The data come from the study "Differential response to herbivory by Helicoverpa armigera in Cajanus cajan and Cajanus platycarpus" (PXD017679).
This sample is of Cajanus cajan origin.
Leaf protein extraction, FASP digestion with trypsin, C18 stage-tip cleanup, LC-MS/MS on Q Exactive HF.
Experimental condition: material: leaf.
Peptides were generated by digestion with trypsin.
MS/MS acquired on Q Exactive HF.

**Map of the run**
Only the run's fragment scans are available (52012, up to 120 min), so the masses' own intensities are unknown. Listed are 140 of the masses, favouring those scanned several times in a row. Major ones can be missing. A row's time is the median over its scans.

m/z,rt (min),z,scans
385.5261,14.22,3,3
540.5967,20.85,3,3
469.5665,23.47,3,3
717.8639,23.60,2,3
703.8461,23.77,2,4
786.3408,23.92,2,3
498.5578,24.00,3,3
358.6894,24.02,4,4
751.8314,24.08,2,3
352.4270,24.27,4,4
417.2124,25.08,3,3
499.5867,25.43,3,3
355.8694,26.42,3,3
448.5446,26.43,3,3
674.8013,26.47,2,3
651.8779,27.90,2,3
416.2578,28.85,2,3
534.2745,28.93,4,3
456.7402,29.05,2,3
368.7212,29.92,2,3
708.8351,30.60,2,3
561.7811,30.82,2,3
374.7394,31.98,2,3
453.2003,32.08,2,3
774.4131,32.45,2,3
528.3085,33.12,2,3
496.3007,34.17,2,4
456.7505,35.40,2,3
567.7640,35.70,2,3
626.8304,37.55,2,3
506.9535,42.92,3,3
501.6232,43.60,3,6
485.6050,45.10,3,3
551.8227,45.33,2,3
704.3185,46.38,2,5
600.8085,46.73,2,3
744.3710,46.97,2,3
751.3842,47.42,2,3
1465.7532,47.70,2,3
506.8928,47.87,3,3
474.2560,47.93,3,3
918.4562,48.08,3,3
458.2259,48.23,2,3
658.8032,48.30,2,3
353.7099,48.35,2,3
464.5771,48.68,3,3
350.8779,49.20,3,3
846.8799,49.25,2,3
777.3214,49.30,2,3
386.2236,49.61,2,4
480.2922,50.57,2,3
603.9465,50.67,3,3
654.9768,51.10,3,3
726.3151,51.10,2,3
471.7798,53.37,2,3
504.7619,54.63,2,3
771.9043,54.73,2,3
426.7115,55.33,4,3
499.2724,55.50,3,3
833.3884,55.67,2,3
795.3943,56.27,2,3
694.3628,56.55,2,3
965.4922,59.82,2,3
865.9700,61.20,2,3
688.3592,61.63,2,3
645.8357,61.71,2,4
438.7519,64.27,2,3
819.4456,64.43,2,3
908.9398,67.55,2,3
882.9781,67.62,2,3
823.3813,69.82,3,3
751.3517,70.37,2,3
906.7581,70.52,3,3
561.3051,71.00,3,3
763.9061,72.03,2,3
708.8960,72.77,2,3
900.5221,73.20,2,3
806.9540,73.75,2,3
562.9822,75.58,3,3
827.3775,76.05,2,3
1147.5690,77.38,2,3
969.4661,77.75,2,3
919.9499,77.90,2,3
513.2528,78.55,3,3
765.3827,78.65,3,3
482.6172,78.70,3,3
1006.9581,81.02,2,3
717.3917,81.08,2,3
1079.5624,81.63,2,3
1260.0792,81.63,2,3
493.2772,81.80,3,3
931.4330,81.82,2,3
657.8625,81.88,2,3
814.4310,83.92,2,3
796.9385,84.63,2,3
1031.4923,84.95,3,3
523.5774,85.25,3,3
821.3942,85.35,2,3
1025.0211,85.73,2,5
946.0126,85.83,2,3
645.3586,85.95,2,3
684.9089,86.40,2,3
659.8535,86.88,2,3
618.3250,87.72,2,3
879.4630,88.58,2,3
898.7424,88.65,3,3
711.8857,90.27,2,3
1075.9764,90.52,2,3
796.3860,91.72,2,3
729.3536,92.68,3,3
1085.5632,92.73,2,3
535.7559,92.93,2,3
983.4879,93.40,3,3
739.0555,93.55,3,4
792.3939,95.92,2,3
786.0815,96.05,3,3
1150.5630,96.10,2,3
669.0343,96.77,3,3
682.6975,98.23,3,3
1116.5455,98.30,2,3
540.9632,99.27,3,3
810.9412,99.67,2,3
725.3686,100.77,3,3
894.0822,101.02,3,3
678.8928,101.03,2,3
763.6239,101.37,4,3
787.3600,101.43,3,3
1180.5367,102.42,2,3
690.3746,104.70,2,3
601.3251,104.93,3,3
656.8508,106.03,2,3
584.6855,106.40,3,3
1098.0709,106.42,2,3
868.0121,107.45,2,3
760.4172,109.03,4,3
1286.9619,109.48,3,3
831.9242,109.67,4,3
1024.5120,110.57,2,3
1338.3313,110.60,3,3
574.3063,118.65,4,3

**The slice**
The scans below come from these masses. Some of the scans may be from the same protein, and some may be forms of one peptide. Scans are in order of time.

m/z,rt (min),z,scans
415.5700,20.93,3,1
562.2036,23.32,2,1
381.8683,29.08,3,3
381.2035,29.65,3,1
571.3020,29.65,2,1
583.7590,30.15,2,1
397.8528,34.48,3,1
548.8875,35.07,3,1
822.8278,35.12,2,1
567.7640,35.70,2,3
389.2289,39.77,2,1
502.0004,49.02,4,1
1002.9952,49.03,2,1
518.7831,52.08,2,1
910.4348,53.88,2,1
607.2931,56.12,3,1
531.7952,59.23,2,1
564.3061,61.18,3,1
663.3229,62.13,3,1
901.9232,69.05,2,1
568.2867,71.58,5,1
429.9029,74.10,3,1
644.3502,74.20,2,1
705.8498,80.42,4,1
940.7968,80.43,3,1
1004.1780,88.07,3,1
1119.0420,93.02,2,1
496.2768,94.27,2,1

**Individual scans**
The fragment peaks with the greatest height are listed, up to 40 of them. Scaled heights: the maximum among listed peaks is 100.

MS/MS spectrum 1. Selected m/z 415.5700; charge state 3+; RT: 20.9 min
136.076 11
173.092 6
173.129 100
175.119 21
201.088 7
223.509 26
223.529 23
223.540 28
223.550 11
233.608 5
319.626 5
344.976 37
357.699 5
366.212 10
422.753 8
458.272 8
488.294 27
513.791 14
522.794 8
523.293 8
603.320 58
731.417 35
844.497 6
Labelled peaks: y1+ 175.12 | y4+ 488.29 | y5+ 603.32 | y6+ 731.42 | y6++ 366.21 | y7+ 844.50 | y7++ 422.75 | y8++ 458.27 | y9++ 522.79 | y6-NH3++ 357.70 | y9-H2O++ 513.79 | a2+ 173.13 | internal EA-CO 173.09 | internal EA 201.09 | y9++ isotope 523.29
Shortlist:
1. TVEAIKDANKR (99%)
Source protein: Serine/threonine-protein phosphatase 6 regulatory ankyrin repeat subunit B (KK1_011066, A0A151TXJ2)

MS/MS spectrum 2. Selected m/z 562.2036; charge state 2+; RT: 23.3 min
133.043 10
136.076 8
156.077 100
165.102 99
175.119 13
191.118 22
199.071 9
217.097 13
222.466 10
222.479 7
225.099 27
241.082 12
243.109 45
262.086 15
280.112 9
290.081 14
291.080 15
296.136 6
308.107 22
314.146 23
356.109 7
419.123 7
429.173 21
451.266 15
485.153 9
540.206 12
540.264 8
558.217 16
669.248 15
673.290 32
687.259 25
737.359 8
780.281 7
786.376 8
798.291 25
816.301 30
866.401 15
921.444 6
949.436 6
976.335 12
Labelled peaks: y1+ 156.08 | y2+ 243.11 | y3+ 314.15 | y4+ 429.17 | y5+ 558.22 | y6+ 687.26 | y7+ 816.30 | y8+ 976.34 | b2+ 308.11 | y2-H2O+ 225.10 | y3-H2O+ 296.14 | y5-H2O+ 540.21 | y6-H2O+ 669.25 | y7-H2O+ 798.29 | a2+ 280.11 | internal C(cam)E-CO 262.09 | internal C(cam)E 290.08 | internal C(cam)EE 419.12 | imm. C(cam) 133.04
Shortlist:
1. FC(cam)EEEDASH (99%)
Source protein: Glycine cleavage system H protein (KK1_013369, A0A151TJ48)
Probable second peptide in the scan: TREGNDLYR (2+, m/z 562.28): y1+ 175.12 | y3+ 451.27 | b6+ 673.29 | y6+ 737.36 | b7+ 786.38 | y7+ 866.40 | b8+ 949.44

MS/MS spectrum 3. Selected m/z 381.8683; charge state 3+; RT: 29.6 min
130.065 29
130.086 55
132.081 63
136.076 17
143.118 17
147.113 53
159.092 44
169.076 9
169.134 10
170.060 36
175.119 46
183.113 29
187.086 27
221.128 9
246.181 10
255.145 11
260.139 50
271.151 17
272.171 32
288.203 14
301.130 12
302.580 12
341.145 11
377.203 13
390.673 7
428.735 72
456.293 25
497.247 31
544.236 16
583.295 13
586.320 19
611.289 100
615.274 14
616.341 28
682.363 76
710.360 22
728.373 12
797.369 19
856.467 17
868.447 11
Labelled peaks: y1+ 175.12 | y2+ 272.17 | y4+ 456.29 | y8++ 428.74 | b4+ 544.24 | b5+ 615.27 | y2-NH3+ 255.15
Shortlist:
1. EREEAAAIPR as its M+2 isotope (85%)
2. TWGGRPENVK (10%)
Source protein: Ribosomal RNA small subunit methyltransferase G (KK1_018808, A0A151TAZ8)

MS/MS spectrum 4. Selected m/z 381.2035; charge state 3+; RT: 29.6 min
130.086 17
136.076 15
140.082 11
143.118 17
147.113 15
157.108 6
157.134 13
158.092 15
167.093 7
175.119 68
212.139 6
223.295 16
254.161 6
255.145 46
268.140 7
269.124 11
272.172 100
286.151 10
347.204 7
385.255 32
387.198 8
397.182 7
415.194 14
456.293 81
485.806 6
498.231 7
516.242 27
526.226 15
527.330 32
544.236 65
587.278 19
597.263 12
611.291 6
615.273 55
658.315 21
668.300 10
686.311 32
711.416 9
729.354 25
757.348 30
Labelled peaks: y1+ 175.12 | y2+ 272.17 | y3+ 385.26 | y4+ 456.29 | y5+ 527.33 | b2+ 286.15 | b3+ 415.19 | b4+ 544.24 | b5+ 615.27 | b6+ 686.31 | b7+ 757.35 | y1-H2O+ 157.11 | y1-NH3+ 158.09 | y2-H2O+ 254.16 | y2-NH3+ 255.15 | b2-H2O+ 268.14 | b2-NH3+ 269.12 | b3-H2O+ 397.18 | b4-H2O+ 526.23 | b5-H2O+ 597.26 | b6-H2O+ 668.30 | a3+ 387.20 | a4+ 516.24 | a5+ 587.28 | a6+ 658.32 | a7+ 729.35
Shortlist:
1. EREEAAAIPR (99%)
Source protein: Ribosomal RNA small subunit methyltransferase G (KK1_018808, A0A151TAZ8)

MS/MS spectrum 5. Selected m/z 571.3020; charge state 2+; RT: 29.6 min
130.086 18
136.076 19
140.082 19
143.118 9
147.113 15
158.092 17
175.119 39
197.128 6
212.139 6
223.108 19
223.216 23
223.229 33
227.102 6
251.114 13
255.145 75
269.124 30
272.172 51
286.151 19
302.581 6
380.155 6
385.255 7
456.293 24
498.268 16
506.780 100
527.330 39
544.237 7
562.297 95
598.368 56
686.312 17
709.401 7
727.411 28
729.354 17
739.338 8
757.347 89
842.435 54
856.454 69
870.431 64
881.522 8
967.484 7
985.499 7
The same neutral mass as scan 4, in a different charge state and at about the same time. Shared peaks include scan 4's b4+, b6+, b7+, y1+, y2+, y3+, y4+ and y5+.
Labelled peaks: y1+ 175.12 | y2+ 272.17 | y3+ 385.26 | y4+ 456.29 | y5+ 527.33 | y6+ 598.37 | y7+ 727.41 | y8+ 856.45 | y9++ 506.78 | b2+ 286.15 | b4+ 544.24 | b6+ 686.31 | b7+ 757.35 | b8+ 870.43 | b9+ 967.48 | y1-NH3+ 158.09 | y2-NH3+ 255.15 | y7-H2O+ 709.40 | y9-NH3++ 498.27 | b2-NH3+ 269.12 | b7-H2O+ 739.34 | a7+ 729.35 | a8+ 842.44 | parent-H2O++ 562.30
Shortlist:
1. EREEAAAIPR (99%)
Source protein: Ribosomal RNA small subunit methyltransferase G (KK1_018808, A0A151TAZ8)

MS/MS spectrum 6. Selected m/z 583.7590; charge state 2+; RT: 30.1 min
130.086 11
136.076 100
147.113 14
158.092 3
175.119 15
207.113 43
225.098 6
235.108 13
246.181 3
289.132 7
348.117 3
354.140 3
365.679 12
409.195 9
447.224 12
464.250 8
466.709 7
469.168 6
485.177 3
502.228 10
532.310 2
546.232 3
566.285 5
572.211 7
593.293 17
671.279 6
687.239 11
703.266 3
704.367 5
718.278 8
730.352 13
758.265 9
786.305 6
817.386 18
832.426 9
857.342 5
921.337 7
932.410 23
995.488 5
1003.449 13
Labelled peaks: y1+ 147.11 | y2+ 246.18 | y3+ 464.25 | y4+ 593.29 | y5+ 730.35 | y5++ 365.68 | y6+ 817.39 | y6++ 409.20 | y7+ 932.41 | y7++ 466.71 | y8+ 1003.45 | y8++ 502.23 | b2+ 235.11 | b6+ 703.27 | b7+ 921.34 | y1-NH3+ 130.09 | y3-NH3+ 447.22 | a2+ 207.11 | internal SH 225.10 | internal EW(diox) 348.12 | internal SHE 354.14 | internal DSHE 469.17 | internal HEW(diox) 485.18 | internal SHEW(diox) 572.21 | imm. Y 136.08
Shortlist:
1. YADSHEW(diox)VK (90%)
Source protein: Glycine cleavage system H protein (KK1_013369, A0A151TJ48)

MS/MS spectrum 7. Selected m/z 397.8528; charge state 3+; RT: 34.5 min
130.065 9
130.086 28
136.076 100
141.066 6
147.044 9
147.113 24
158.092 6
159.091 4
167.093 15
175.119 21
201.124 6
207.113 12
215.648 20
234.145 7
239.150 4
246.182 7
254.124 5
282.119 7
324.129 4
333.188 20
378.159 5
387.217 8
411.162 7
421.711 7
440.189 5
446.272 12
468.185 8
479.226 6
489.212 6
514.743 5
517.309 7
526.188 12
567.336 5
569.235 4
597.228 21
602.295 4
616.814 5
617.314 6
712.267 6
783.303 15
Against scan 6, this peptide measures about 25.03 Da heavier. Shared peaks include that scan's y1+ and y2+. Shifted by that mass, divided by the ion's charge: scan 6's y6++ to 421.71, y7++ to 479.23, y8++ to 514.74.
Labelled peaks: y1+ 147.11 | y2+ 246.18 | y6++ 421.71 | y7++ 479.23 | y8++ 514.74 | y1-NH3+ 130.09 | a2+ 207.11 | internal SH(cam)-CO 254.12 | internal SH(cam) 282.12 | internal H(cam)E 324.13 | internal SH(cam)E 411.16 | internal ADSH(cam) 468.19 | internal DSH(cam)E 526.19 | imm. Y 136.08 | imm. W 159.09
Shortlist:
1. YADSH(cam)EWVK (65%)
2. YADSHE(cam)WVK (5%)
Source protein: Glycine cleavage system H protein (KK1_013369, A0A151TJ48), if the peptide is right

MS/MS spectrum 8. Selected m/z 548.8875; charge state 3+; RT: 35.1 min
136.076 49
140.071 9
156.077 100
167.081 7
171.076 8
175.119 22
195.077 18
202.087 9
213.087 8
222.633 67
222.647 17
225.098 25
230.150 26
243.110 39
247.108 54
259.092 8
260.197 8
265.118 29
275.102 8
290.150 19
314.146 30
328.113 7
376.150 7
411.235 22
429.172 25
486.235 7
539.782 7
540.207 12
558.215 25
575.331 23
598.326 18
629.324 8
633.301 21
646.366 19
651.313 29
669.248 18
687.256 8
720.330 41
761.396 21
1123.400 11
Against scan 2, the neutral mass is about 521.25 Da heavier. Recurring here: that scan's y1+, y2+, y3+, y4+, y5+ and y6+.
Labelled peaks: y1+ 156.08 | y2+ 243.11 | y3+ 314.15 | y4+ 429.17 | y5+ 558.22 | y6+ 687.26 | y9+ 1123.40 | y2-H2O+ 225.10 | y5-H2O+ 540.21 | y6-H2O+ 669.25 | b2-H2O+ 275.10 | b3-H2O+ 376.15 | b5-H2O+ 651.31 | a2+ 265.12 | internal TK 230.15 | internal EE 259.09 | imm. Y 136.08
Shortlist:
1. EYTKFC(cam)EEEDASH (99%)
Source protein: Glycine cleavage system H protein (KK1_013369, A0A151TJ48)

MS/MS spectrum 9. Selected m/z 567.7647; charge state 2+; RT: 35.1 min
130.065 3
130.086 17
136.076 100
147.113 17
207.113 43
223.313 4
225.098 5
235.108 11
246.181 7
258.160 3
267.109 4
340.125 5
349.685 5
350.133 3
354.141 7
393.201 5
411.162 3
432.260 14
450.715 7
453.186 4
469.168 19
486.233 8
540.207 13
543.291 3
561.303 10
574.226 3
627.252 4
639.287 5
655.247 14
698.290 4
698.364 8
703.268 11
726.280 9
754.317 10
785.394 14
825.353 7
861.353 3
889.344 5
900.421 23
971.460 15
Compared with scan 6, this peptide measures about 31.99 Da lighter. Recurring here: scan 6's b2+, b6+, y1+ and y2+. Moved by the same mass, divided by the ion's charge: that scan's b7+ to 889.34, y3+ to 432.26, y4+ to 561.30, y5+ to 698.36, y5++ to 349.69.
Labelled peaks: y1+ 147.11 | y2+ 246.18 | y3+ 432.26 | y4+ 561.30 | y5+ 698.36 | y5++ 349.69 | y6+ 785.39 | y6++ 393.20 | y7+ 900.42 | y7++ 450.72 | y8+ 971.46 | y8++ 486.23 | b2+ 235.11 | b3+ 350.13 | b5+ 574.23 | b6+ 703.27 | b7+ 889.34 | y1-NH3+ 130.09 | y4-H2O+ 543.29 | a2+ 207.11 | a7+ 861.35 | internal SH 225.10 | internal HE 267.11 | internal DSH 340.13 | internal SHE 354.14 | internal ADSH 411.16 | internal HEW 453.19 | internal DSHE 469.17 | imm. Y 136.08
Shortlist:
1. YADSHEWVK (99%)
Source protein: Glycine cleavage system H protein (KK1_013369, A0A151TJ48)

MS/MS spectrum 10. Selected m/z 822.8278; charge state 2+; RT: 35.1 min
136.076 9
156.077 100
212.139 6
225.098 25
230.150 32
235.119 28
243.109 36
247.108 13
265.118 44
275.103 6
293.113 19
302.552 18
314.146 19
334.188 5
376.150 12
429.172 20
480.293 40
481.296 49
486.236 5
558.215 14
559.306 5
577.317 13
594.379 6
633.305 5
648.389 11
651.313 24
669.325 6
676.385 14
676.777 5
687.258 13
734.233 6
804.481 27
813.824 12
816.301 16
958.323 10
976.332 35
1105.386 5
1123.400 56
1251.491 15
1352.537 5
Same neutral mass as scan 8, in a different charge state and at about the same time. Recurring here: scan 8's y1+, y2+, y3+, y4+, y5+, y6+ and y9+.
Labelled peaks: y1+ 156.08 | y2+ 243.11 | y3+ 314.15 | y4+ 429.17 | y5+ 558.22 | y6+ 687.26 | y7+ 816.30 | y8+ 976.33 | y9+ 1123.40 | y10+ 1251.49 | y11+ 1352.54 | y11++ 676.78 | b2+ 293.11 | b5+ 669.33 | y2-H2O+ 225.10 | y8-H2O+ 958.32 | y9-H2O+ 1105.39 | b2-H2O+ 275.10 | b3-H2O+ 376.15 | b5-H2O+ 651.31 | a2+ 265.12 | parent-H2O++ 813.82 | internal TK-H2O 212.14 | internal TK 230.15 | imm. Y 136.08
Shortlist:
1. EYTKFC(cam)EEEDASH (99%)
Source protein: Glycine cleavage system H protein (KK1_013369, A0A151TJ48)

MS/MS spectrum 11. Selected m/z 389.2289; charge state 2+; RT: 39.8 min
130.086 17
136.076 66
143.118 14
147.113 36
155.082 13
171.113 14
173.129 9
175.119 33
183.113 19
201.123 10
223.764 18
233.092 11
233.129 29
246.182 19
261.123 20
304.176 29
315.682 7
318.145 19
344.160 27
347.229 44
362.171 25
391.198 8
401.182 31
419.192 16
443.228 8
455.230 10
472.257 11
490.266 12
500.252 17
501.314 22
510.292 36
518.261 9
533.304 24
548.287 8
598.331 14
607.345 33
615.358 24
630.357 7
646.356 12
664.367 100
Labelled peaks: -
Shortlist: no reliable match

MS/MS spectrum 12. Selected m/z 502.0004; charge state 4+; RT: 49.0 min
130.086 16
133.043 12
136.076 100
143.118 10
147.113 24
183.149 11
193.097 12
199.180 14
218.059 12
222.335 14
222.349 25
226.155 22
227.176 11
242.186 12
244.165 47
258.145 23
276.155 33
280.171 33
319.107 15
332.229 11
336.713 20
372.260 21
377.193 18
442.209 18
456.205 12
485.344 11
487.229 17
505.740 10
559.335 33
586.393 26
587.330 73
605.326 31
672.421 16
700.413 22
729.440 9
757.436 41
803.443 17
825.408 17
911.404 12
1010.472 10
Labelled peaks: y1+ 147.11 | y3+ 332.23 | y6+ 605.33 | y8+ 825.41 | b2+ 218.06 | b3+ 319.11 | b9+ 911.40 | b9++ 456.21 | b10+ 1010.47 | b10++ 505.74 | y1-NH3+ 130.09 | a1+ 133.04 | imm. Y 136.08
Shortlist:
1. C(cam)GTALDHGVVAVGYGTDKGK (90%)
Source protein: Cysteine proteinase RD21a (KK1_030013, A0A151S0H6)
Probable second peptide in the scan: YGRPLLGC(cam)TIKPK (3+, m/z 501.62): y2+ 244.17 | y3+ 372.26 | b3+ 377.19 | y4+ 485.34 | y5+ 586.39 | b5+ 587.33 | b6+ 700.41 | b7+ 757.44 | y7+ 803.44

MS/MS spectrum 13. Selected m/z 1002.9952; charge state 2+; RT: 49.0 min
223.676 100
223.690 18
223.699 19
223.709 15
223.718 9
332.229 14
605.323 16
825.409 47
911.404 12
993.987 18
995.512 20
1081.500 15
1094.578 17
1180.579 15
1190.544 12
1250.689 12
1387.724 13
Same neutral mass as scan 12, in a different charge state and at about the same time. Shared peaks include that scan's b9+, y3+, y6+ and y8+.
Labelled peaks: y3+ 332.23 | y6+ 605.32 | y8+ 825.41 | y10+ 995.51 | y11+ 1094.58 | y13+ 1250.69 | y14+ 1387.72 | b9+ 911.40 | b11+ 1081.50 | b12+ 1180.58 | parent-H2O++ 993.99
Shortlist:
1. C(cam)GTALDHGVVAVGYGTDKGK (90%)
Source protein: Cysteine proteinase RD21a (KK1_030013, A0A151S0H6)

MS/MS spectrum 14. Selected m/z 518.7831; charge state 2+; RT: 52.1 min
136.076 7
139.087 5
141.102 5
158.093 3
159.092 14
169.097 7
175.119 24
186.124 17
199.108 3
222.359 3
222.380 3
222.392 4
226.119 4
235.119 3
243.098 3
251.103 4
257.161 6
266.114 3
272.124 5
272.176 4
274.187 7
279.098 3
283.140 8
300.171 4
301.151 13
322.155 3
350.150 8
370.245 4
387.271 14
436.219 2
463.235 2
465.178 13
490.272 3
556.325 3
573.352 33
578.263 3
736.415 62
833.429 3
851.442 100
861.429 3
Labelled peaks: y1+ 175.12 | y2+ 274.19 | y3+ 387.27 | y4+ 573.35 | y5+ 736.42 | y6+ 851.44 | y7++ 490.27 | b2+ 186.12 | b3+ 301.15 | y1-NH3+ 158.09 | y2-NH3+ 257.16 | y3-NH3+ 370.25 | y4-NH3+ 556.33 | y6-H2O+ 833.43 | b2-NH3+ 169.10 | b3-H2O+ 283.14 | internal DY-CO 251.10 | internal WI-CO 272.18 | internal DY 279.10 | internal WI 300.17 | internal YW-CO 322.16 | internal YW 350.15 | internal YWI 463.24 | internal DYW 465.18 | internal DYWI 578.26 | imm. Y 136.08 | imm. W 159.09
Shortlist:
1. GKDYWIVR (99%)
Source protein: Cysteine proteinase RD21a (KK1_030013, A0A151S0H6)

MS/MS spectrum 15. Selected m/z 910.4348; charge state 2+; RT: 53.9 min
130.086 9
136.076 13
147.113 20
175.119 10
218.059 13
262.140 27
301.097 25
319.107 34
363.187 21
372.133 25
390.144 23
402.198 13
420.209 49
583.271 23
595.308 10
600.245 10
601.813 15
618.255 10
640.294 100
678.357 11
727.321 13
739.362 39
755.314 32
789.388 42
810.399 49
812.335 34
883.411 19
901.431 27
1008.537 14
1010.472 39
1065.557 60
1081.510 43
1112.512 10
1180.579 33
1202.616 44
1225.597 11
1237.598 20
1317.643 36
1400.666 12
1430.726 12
Against scan 12, this peptide measures about 185.12 Da lighter. The peaks in common include that scan's b2+, b3+, b10+ and y1+. Moved by the same mass: scan 12's y6+ to 420.21 (y4+ here), y8+ to 640.29 (y6+ here).
Labelled peaks: y1+ 147.11 | y2+ 262.14 | y3+ 363.19 | y4+ 420.21 | y5+ 583.27 | y6+ 640.29 | y7+ 739.36 | y8+ 810.40 | y10+ 1008.54 | y11+ 1065.56 | y12+ 1202.62 | y12++ 601.81 | y13+ 1317.64 | y14+ 1430.73 | b2+ 218.06 | b3+ 319.11 | b4+ 390.14 | b6+ 618.26 | b7+ 755.31 | b8+ 812.34 | b10+ 1010.47 | b11+ 1081.51 | b12+ 1180.58 | b13+ 1237.60 | b14+ 1400.67 | y1-NH3+ 130.09 | y4-H2O+ 402.20 | b3-H2O+ 301.10 | b4-H2O+ 372.13 | b6-H2O+ 600.25 | a7+ 727.32 | parent-H2O++ 901.43 | imm. Y 136.08
Shortlist:
1. C(cam)GTALDHGVVAVGYGTDK (99%)
Source protein: Cysteine proteinase RD21a (KK1_030013, A0A151S0H6)

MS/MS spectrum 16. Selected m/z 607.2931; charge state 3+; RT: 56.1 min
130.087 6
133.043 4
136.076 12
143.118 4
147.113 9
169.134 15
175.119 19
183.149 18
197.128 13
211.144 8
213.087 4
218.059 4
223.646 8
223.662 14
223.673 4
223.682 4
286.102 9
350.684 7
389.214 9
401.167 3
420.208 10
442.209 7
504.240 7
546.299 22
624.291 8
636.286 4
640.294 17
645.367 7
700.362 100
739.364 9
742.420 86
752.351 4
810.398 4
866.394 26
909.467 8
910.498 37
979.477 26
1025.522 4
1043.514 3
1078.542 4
The same neutral mass as scan 15, at another charge, but 2 min later. Recurring here: that scan's b2+, y1+, y4+, y6+, y7+ and y8+.
Labelled peaks: y1+ 147.11 | y4+ 420.21 | y6+ 640.29 | y7+ 739.36 | y8+ 810.40 | y9+ 909.47 | b2+ 218.06 | y1-NH3+ 130.09 | a1+ 133.04 | imm. Y 136.08
Shortlist:
1. C(cam)GTALDHGVVAVGYGTDK (90%)
Source protein: Cysteine proteinase RD21a (KK1_030013, A0A151S0H6)
Probable second peptide in the scan: TSDPIPVDVDR (2+, m/z 607.31): y1+ 175.12 | y3+ 389.21 | b4+ 401.17 | y4+ 504.24 | y6+ 700.36 | y8+ 910.50 | y9+ 1025.52

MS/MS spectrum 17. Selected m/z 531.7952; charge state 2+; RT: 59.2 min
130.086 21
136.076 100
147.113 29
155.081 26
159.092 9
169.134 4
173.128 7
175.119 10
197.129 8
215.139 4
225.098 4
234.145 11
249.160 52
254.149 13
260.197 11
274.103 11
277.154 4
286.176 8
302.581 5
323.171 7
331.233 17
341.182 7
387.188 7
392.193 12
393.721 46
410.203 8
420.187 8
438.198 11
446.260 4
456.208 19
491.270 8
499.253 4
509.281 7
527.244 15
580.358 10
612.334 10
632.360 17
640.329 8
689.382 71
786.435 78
Labelled peaks: y1+ 147.11 | y2+ 260.20 | y3+ 331.23 | y4+ 446.26 | y6+ 632.36 | y7+ 689.38 | y8+ 786.44 | y8++ 393.72 | b2+ 277.15 | y1-NH3+ 130.09 | a2+ 249.16 | internal PG 155.08 | internal PGV 254.15 | internal SDA 274.10 | internal PGVS 341.18 | internal SDAL 387.19 | internal PGVSD 456.21 | internal PGVSDA 527.24 | imm. Y 136.08
Shortlist:
1. LYPGVSDALK (99%)
Source protein: Ribosomal RNA small subunit methyltransferase G (KK1_018808, A0A151TAZ8)

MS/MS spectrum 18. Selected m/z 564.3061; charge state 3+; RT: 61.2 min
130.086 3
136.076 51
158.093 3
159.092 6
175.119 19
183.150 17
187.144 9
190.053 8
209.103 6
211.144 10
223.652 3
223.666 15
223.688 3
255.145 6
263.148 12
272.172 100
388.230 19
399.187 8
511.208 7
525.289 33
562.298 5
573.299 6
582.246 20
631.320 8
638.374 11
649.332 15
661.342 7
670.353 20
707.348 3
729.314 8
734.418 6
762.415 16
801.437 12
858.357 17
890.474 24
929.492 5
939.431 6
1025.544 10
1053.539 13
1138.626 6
Labelled peaks: y1+ 175.12 | y4+ 388.23 | y5+ 525.29 | y5++ 263.15 | y6+ 638.37 | y7+ 801.44 | y8+ 929.49 | b4+ 562.30 | b5+ 649.33 | b6+ 762.42 | b7+ 890.47 | b8+ 1053.54 | y1-NH3+ 158.09 | y9-NH3+ 1025.54 | b5-H2O+ 631.32 | a6+ 734.42 | imm. Y 136.08
Shortlist:
1. RIEYSLQYIHGVGR (99%)
Source protein: 30S ribosomal protein S13, chloroplastic (KK1_038142, A0A151RDM7)

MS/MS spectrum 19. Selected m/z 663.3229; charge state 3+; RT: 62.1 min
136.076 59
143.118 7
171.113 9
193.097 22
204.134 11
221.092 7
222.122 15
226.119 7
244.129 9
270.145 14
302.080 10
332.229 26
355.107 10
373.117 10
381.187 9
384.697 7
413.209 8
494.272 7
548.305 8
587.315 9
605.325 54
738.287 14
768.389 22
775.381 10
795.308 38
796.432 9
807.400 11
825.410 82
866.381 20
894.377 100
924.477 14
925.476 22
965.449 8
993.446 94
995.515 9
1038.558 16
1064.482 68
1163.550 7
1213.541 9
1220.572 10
Relative to scan 12, this peptide measures about 17.03 Da lighter. Shared peaks include scan 12's y3+, y6+ and y8+. Shifted by that mass: that scan's b3+ to 302.08, b9+ to 894.38, b10+ to 993.45.
Labelled peaks: y2+ 204.13 | y3+ 332.23 | y5+ 548.31 | y6+ 605.33 | y7+ 768.39 | y7++ 384.70 | y8+ 825.41 | y8++ 413.21 | y9+ 924.48 | y10+ 995.52 | b3+ 302.08 | b4+ 373.12 | b7+ 738.29 | b8+ 795.31 | b9+ 894.38 | b10+ 993.45 | b11+ 1064.48 | b12+ 1163.55 | b13+ 1220.57 | y6-H2O+ 587.32 | y8-H2O+ 807.40 | b4-H2O+ 355.11 | a9+ 866.38 | a10+ 965.45 | internal VA-CO 143.12 | internal VA 171.11 | internal GY-CO 193.10 | internal GY 221.09 | internal DK 244.13 | imm. Y 136.08
Shortlist:
1. C(pyrocam)GTALDHGVVAVGYGTDKGK (70%)
Source protein: Cysteine proteinase RD21a (KK1_030013, A0A151S0H6), if the peptide is right

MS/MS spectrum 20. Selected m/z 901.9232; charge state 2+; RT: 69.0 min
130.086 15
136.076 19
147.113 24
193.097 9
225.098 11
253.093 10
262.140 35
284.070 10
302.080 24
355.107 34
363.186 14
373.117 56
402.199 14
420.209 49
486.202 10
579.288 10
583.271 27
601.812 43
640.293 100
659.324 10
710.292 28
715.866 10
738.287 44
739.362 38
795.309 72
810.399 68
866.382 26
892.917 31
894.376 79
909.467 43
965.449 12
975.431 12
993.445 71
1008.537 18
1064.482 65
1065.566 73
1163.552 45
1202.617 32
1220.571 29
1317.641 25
Compared with scan 15, the neutral mass is about 17.02 Da lighter. The peaks in common include that scan's y6+, y7+, y8+, y10+, y11+, y12+, y12++ and y13+. Moved by the same mass: that scan's b3+ to 302.08, b4+ to 373.12, b7+ to 738.29, b8+ to 795.31, b10+ to 993.45.
Labelled peaks: y1+ 147.11 | y2+ 262.14 | y3+ 363.19 | y4+ 420.21 | y5+ 583.27 | y6+ 640.29 | y7+ 739.36 | y8+ 810.40 | y9+ 909.47 | y10+ 1008.54 | y11+ 1065.57 | y12+ 1202.62 | y12++ 601.81 | y13+ 1317.64 | y13++ 659.32 | y14++ 715.87 | b3+ 302.08 | b4+ 373.12 | b5+ 486.20 | b7+ 738.29 | b8+ 795.31 | b9+ 894.38 | b10+ 993.45 | b11+ 1064.48 | b12+ 1163.55 | b13+ 1220.57 | y1-NH3+ 130.09 | y4-H2O+ 402.20 | b3-H2O+ 284.07 | b4-H2O+ 355.11 | b10-H2O+ 975.43 | a7+ 710.29 | a9+ 866.38 | a10+ 965.45 | parent-H2O++ 892.92 | internal DH-CO 225.10 | internal DH 253.09 | imm. Y 136.08
Shortlist:
1. C(pyrocam)GTALDHGVVAVGYGTDK (70%)
Source protein: Cysteine proteinase RD21a (KK1_030013, A0A151S0H6), if the peptide is right

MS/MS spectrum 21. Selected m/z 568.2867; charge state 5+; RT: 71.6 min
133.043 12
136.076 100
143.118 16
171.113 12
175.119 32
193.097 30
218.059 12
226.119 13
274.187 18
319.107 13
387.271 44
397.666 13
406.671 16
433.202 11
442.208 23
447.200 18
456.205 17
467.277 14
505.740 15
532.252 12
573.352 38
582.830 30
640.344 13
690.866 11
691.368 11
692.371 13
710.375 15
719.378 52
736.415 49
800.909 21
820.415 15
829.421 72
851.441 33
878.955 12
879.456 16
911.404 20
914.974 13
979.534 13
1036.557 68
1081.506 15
Compared with scan 12, this peptide measures about 832.42 Da heavier. Recurring here: scan 12's b2+, b3+, b9+, b9++ and b10++. Shifted by that mass: scan 12's y1+ to 979.53 (y7+ here).
Labelled peaks: y1+ 175.12 | y2+ 274.19 | y3+ 387.27 | y4+ 573.35 | y5+ 736.42 | y6+ 851.44 | y7+ 979.53 | y8+ 1036.56 | y9++ 582.83 | y10++ 640.34 | y11++ 690.87 | y12++ 719.38 | y13++ 800.91 | y14++ 829.42 | y15++ 878.96 | b2+ 218.06 | b3+ 319.11 | b8++ 406.67 | b9+ 911.40 | b9++ 456.21 | b10++ 505.74 | b11+ 1081.51 | y12-H2O++ 710.38 | y14-H2O++ 820.42 | b8-H2O++ 397.67 | b9-H2O++ 447.20 | b11-H2O++ 532.25 | a1+ 133.04 | internal VA-CO 143.12 | internal VA 171.11 | imm. Y 136.08 | y11++ isotope 691.37 | y15++ isotope 879.46
Shortlist:
1. C(cam)GTALDHGVVAVGYGTDKGKDYWIVR (99%)
Source protein: Cysteine proteinase RD21a (KK1_030013, A0A151S0H6)

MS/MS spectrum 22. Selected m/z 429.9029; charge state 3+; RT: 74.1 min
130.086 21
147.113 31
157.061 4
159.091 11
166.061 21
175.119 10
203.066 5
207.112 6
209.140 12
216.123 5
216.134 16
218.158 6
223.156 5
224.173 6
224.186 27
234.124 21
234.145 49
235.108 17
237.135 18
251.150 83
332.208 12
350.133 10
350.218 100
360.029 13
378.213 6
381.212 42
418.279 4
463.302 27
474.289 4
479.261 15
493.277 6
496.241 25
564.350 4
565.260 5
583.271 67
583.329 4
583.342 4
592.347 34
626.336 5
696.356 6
Labelled peaks: y1+ 147.11 | y2+ 234.15 | y3+ 381.21 | y4+ 496.24 | y5+ 583.27 | y6+ 696.36 | b2+ 251.15 | b3+ 350.22 | b4+ 463.30 | b5+ 592.35 | y1-NH3+ 130.09 | y2-H2O+ 216.13 | y5-H2O+ 565.26 | b3-H2O+ 332.21 | a2+ 223.16 | a5+ 564.35 | internal SD 203.07 | internal FS-CO 207.11 | internal HV-CO 209.14 | internal FS 235.11 | internal HV 237.14 | internal SDF 350.13 | internal HVLE 479.26
Shortlist:
1. IHVLELSDFSK (99%)
Source protein: Ribosomal RNA small subunit methyltransferase G (KK1_018808, A0A151TAZ8)

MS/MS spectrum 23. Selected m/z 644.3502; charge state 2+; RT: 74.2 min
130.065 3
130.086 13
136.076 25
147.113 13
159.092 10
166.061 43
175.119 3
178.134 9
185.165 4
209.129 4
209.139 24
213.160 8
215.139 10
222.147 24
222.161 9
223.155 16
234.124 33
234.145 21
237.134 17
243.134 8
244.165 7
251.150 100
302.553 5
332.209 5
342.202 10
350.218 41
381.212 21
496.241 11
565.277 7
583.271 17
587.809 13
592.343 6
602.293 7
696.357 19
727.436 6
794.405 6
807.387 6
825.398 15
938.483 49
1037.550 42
The same neutral mass as scan 22, at another charge and at about the same time. The peaks in common include scan 22's b3+, b5+, y1+, y2+, y3+, y4+, y5+ and y6+.
Labelled peaks: y1+ 147.11 | y2+ 234.15 | y3+ 381.21 | y4+ 496.24 | y5+ 583.27 | y6+ 696.36 | y7+ 825.40 | y8+ 938.48 | y9+ 1037.55 | y10++ 587.81 | b2+ 251.15 | b3+ 350.22 | b5+ 592.34 | y1-NH3+ 130.09 | y7-H2O+ 807.39 | b3-H2O+ 332.21 | a2+ 223.16 | internal VL-CO 185.17 | internal HV-CO 209.14 | internal VL 213.16 | internal LE-CO 215.14 | internal HV 237.13 | internal LE 243.13 | internal VLE 342.20
Shortlist:
1. IHVLELSDFSK (99%)
Source protein: Ribosomal RNA small subunit methyltransferase G (KK1_018808, A0A151TAZ8)

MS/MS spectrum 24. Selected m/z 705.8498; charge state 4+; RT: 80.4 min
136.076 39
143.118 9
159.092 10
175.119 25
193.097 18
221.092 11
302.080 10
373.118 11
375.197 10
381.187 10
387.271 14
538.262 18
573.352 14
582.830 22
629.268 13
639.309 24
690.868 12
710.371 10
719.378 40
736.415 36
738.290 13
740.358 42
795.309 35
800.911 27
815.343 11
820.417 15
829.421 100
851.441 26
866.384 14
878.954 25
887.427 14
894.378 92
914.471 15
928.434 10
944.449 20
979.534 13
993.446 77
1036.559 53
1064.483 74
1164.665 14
Compared with scan 21, the neutral mass is about 17.03 Da lighter. Recurring here: scan 21's y7+, y8+, y9++, y11++, y12++, y13++, y14++ and y15++. Shifted by that mass: scan 21's b3+ to 302.08, b9+ to 894.38, b11+ to 1064.48.
Labelled peaks: y1+ 175.12 | y3+ 387.27 | y4+ 573.35 | y5+ 736.42 | y6+ 851.44 | y7+ 979.53 | y8+ 1036.56 | y9++ 582.83 | y11++ 690.87 | y12++ 719.38 | y13++ 800.91 | y14++ 829.42 | y15++ 878.95 | y16++ 914.47 | b3+ 302.08 | b4+ 373.12 | b7+ 738.29 | b8+ 795.31 | b9+ 894.38 | b10+ 993.45 | b11+ 1064.48 | y12-H2O++ 710.37 | y14-H2O++ 820.42 | a9+ 866.38 | internal GY-CO 193.10 | internal GY 221.09 | imm. Y 136.08 | imm. W 159.09
Shortlist:
1. C(pyrocam)GTALDHGVVAVGYGTDKGKDYWIVR (70%)
Source protein: Cysteine proteinase RD21a (KK1_030013, A0A151S0H6), if the peptide is right

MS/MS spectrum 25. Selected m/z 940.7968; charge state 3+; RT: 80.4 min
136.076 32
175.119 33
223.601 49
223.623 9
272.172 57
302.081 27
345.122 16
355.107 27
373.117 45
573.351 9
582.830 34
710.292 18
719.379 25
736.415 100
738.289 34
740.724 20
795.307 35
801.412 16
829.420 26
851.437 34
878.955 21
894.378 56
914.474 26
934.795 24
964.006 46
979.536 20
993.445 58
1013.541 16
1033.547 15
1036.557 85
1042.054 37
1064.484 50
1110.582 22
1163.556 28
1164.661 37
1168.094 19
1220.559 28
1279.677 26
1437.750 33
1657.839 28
Relative to scan 21, this peptide measures about 17.03 Da lighter. Recurring here: scan 21's y5+, y6+, y7+, y8+, y9++, y12++, y14++ and y15++. Moved by the same mass: scan 21's b3+ to 302.08, b9+ to 894.38, b11+ to 1064.48.
Labelled peaks: y1+ 175.12 | y4+ 573.35 | y5+ 736.42 | y6+ 851.44 | y7+ 979.54 | y8+ 1036.56 | y9+ 1164.66 | y9++ 582.83 | y10+ 1279.68 | y12+ 1437.75 | y12++ 719.38 | y14+ 1657.84 | y14++ 829.42 | y15++ 878.96 | y16++ 914.47 | y17++ 964.01 | y18++ 1013.54 | y19++ 1042.05 | y20++ 1110.58 | y21++ 1168.09 | b3+ 302.08 | b4+ 373.12 | b7+ 738.29 | b8+ 795.31 | b9+ 894.38 | b10+ 993.45 | b11+ 1064.48 | b12+ 1163.56 | y19-NH3++ 1033.55 | b4-H2O+ 355.11 | a4+ 345.12 | a7+ 710.29 | parent-H2O+++ 934.80 | imm. Y 136.08
Shortlist:
1. C(pyrocam)GTALDHGVVAVGYGTDKGKDYWIVR (70%)
Source protein: Cysteine proteinase RD21a (KK1_030013, A0A151S0H6), if the peptide is right

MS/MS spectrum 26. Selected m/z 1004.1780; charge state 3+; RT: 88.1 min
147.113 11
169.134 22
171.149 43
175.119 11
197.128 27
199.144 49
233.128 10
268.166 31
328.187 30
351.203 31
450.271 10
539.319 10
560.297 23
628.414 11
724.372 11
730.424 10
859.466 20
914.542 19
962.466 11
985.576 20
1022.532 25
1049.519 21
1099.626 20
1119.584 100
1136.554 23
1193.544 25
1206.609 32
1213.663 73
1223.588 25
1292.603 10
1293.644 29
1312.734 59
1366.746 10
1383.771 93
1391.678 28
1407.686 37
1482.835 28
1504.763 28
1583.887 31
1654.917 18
Labelled peaks: y1+ 147.11 | y6+ 730.42 | y7+ 859.47 | y8+ 1022.53 | y9+ 1119.58 | y9++ 560.30 | y10+ 1206.61 | y11+ 1293.64 | y12+ 1407.69 | b2+ 199.14 | b3+ 328.19 | b9+ 1049.52 | b10+ 1136.55 | b11+ 1223.59 | b13+ 1391.68 | b14+ 1504.76 | a2+ 171.15
Shortlist:
1. VVEVNEELHSSPALVNSSPYENGWIIK (99%)
Source protein: a variant or close relative of Glycine cleavage system H protein (KK1_013369, A0A151TJ48)
Probable second peptide in the scan: GVPVATVAVNNATNAGLLAVR (2+, m/z 1004.07): y1+ 175.12 | y6+ 628.41 | y9+ 914.54 | y10+ 985.58 | y11+ 1099.63 | y12+ 1213.66 | y13+ 1312.73 | y14+ 1383.77 | y15+ 1482.84 | y16+ 1583.89 | y17+ 1654.92

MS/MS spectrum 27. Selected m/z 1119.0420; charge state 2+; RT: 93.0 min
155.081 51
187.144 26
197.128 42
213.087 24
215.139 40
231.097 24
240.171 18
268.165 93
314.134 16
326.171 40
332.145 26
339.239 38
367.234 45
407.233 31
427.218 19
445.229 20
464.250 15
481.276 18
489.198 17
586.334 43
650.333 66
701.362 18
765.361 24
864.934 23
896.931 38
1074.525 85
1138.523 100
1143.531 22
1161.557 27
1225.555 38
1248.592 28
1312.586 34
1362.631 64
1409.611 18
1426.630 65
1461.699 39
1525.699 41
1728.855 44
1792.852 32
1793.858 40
Labelled peaks: y9+ 1138.52 | y10+ 1225.56 | y11+ 1312.59 | y12+ 1426.63 | y13+ 1525.70 | y16+ 1792.85 | y16++ 896.93 | b2+ 215.14 | b4+ 445.23 | y12-NH3+ 1409.61 | b2-H2O+ 197.13 | b3-H2O+ 326.17 | b4-H2O+ 427.22 | a2+ 187.14 | internal PGL 268.17 | internal TET-H2O 314.13 | internal TET 332.15 | internal PGLV 367.23 | internal PGLVN 481.28 | y16+ isotope 1793.86
Shortlist:
1. LTETPGLVNSSPYEDGWMIK (90%)
Source protein: Glycine cleavage system H protein (KK1_013369, A0A151TJ48)

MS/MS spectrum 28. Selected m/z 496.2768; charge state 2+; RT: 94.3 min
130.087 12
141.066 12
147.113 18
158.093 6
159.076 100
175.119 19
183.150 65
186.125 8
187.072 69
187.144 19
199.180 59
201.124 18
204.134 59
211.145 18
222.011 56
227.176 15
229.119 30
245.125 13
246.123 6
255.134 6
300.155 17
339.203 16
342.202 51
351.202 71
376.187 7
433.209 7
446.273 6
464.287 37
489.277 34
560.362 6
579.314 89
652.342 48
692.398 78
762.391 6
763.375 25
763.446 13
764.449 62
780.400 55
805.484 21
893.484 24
Labelled peaks: y1+ 147.11 | y2+ 204.13 | y3+ 351.20 | y4+ 464.29 | y5+ 579.31 | y6+ 692.40 | y7+ 805.48 | b2+ 187.07 | b3+ 300.16 | y1-NH3+ 130.09 | y2-H2O+ 186.13 | y4-H2O+ 446.27 | a2+ 159.08 | internal LI-CO 199.18 | internal ID-CO 201.12 | internal LI 227.18 | internal ID 229.12 | internal LID 342.20 | internal DLF 376.19 | internal DLFG 433.21
Shortlist:
1. DALIDLFGK (99%)
Source protein: Ribosomal RNA small subunit methyltransferase G (KK1_018808, A0A151TAZ8)

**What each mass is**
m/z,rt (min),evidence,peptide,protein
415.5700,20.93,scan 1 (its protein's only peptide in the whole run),TVEAIKDANKR,Serine/threonine-protein phosphatase 6 regulatory ankyrin repeat subunit B (A0A151TXJ2) (rests on one peptide)
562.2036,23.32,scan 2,FC(cam)EEEDASH,Glycine cleavage system H protein (A0A151TJ48)
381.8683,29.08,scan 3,EREEAAAIPR as its M+2 isotope,Ribosomal RNA small subunit methyltransferase G (A0A151TAZ8)
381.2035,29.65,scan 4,EREEAAAIPR,Ribosomal RNA small subunit methyltransferase G (A0A151TAZ8)
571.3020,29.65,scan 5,EREEAAAIPR,Ribosomal RNA small subunit methyltransferase G (A0A151TAZ8)
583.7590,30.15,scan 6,YADSHEW(diox)VK,Glycine cleavage system H protein (A0A151TJ48)
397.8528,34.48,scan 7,YADSH(cam)EWVK (uncertain),"Glycine cleavage system H protein (A0A151TJ48), if the peptide is right"
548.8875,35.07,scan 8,EYTKFC(cam)EEEDASH,Glycine cleavage system H protein (A0A151TJ48)
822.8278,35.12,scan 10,EYTKFC(cam)EEEDASH,Glycine cleavage system H protein (A0A151TJ48)
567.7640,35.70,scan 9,YADSHEWVK,Glycine cleavage system H protein (A0A151TJ48)
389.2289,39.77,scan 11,unassigned,-
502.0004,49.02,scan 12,C(cam)GTALDHGVVAVGYGTDKGK,Cysteine proteinase RD21a (A0A151S0H6)
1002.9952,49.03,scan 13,C(cam)GTALDHGVVAVGYGTDKGK,Cysteine proteinase RD21a (A0A151S0H6)
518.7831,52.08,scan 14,GKDYWIVR,Cysteine proteinase RD21a (A0A151S0H6)
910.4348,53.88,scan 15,C(cam)GTALDHGVVAVGYGTDK,Cysteine proteinase RD21a (A0A151S0H6)
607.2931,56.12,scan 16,C(cam)GTALDHGVVAVGYGTDK,Cysteine proteinase RD21a (A0A151S0H6)
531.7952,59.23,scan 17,LYPGVSDALK,Ribosomal RNA small subunit methyltransferase G (A0A151TAZ8)
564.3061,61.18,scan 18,RIEYSLQYIHGVGR,"30S ribosomal protein S13, chloroplastic (A0A151RDM7)"
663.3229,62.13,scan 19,C(pyrocam)GTALDHGVVAVGYGTDKGK (uncertain),"Cysteine proteinase RD21a (A0A151S0H6), if the peptide is right"
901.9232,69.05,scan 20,C(pyrocam)GTALDHGVVAVGYGTDK (uncertain),"Cysteine proteinase RD21a (A0A151S0H6), if the peptide is right"
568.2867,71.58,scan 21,C(cam)GTALDHGVVAVGYGTDKGKDYWIVR,Cysteine proteinase RD21a (A0A151S0H6)
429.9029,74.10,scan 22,IHVLELSDFSK,Ribosomal RNA small subunit methyltransferase G (A0A151TAZ8)
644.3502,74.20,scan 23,IHVLELSDFSK,Ribosomal RNA small subunit methyltransferase G (A0A151TAZ8)
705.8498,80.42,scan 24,C(pyrocam)GTALDHGVVAVGYGTDKGKDYWIVR (uncertain),"Cysteine proteinase RD21a (A0A151S0H6), if the peptide is right"
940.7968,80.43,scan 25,C(pyrocam)GTALDHGVVAVGYGTDKGKDYWIVR (uncertain),"Cysteine proteinase RD21a (A0A151S0H6), if the peptide is right"
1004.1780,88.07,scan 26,VVEVNEELHSSPALVNSSPYENGWIIK,a variant or close relative of Glycine cleavage system H protein (A0A151TJ48)
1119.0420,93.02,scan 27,LTETPGLVNSSPYEDGWMIK,Glycine cleavage system H protein (A0A151TJ48)
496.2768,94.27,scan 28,DALIDLFGK,Ribosomal RNA small subunit methyltransferase G (A0A151TAZ8)

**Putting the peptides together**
- Scans 2, 6, 8, 9, 10, 26 and 27: 5 peptides of Glycine cleavage system H protein (KK1_013369, A0A151TJ48) or of its close relatives. Scan 7 may belong here too.
- Scans 3, 4, 5, 17, 22, 23 and 28: 4 peptides of Ribosomal RNA small subunit methyltransferase G (KK1_018808, A0A151TAZ8). These scans cover residues 112-120, 139-148 and 244-264 of its 267 residues.
- Scans 12, 13, 14, 15, 16 and 21: 4 peptides of Cysteine proteinase RD21a (KK1_030013, A0A151S0H6). These scans cover residues 286-311 of its 461 residues. Scans 19, 20, 24 and 25 may belong here too.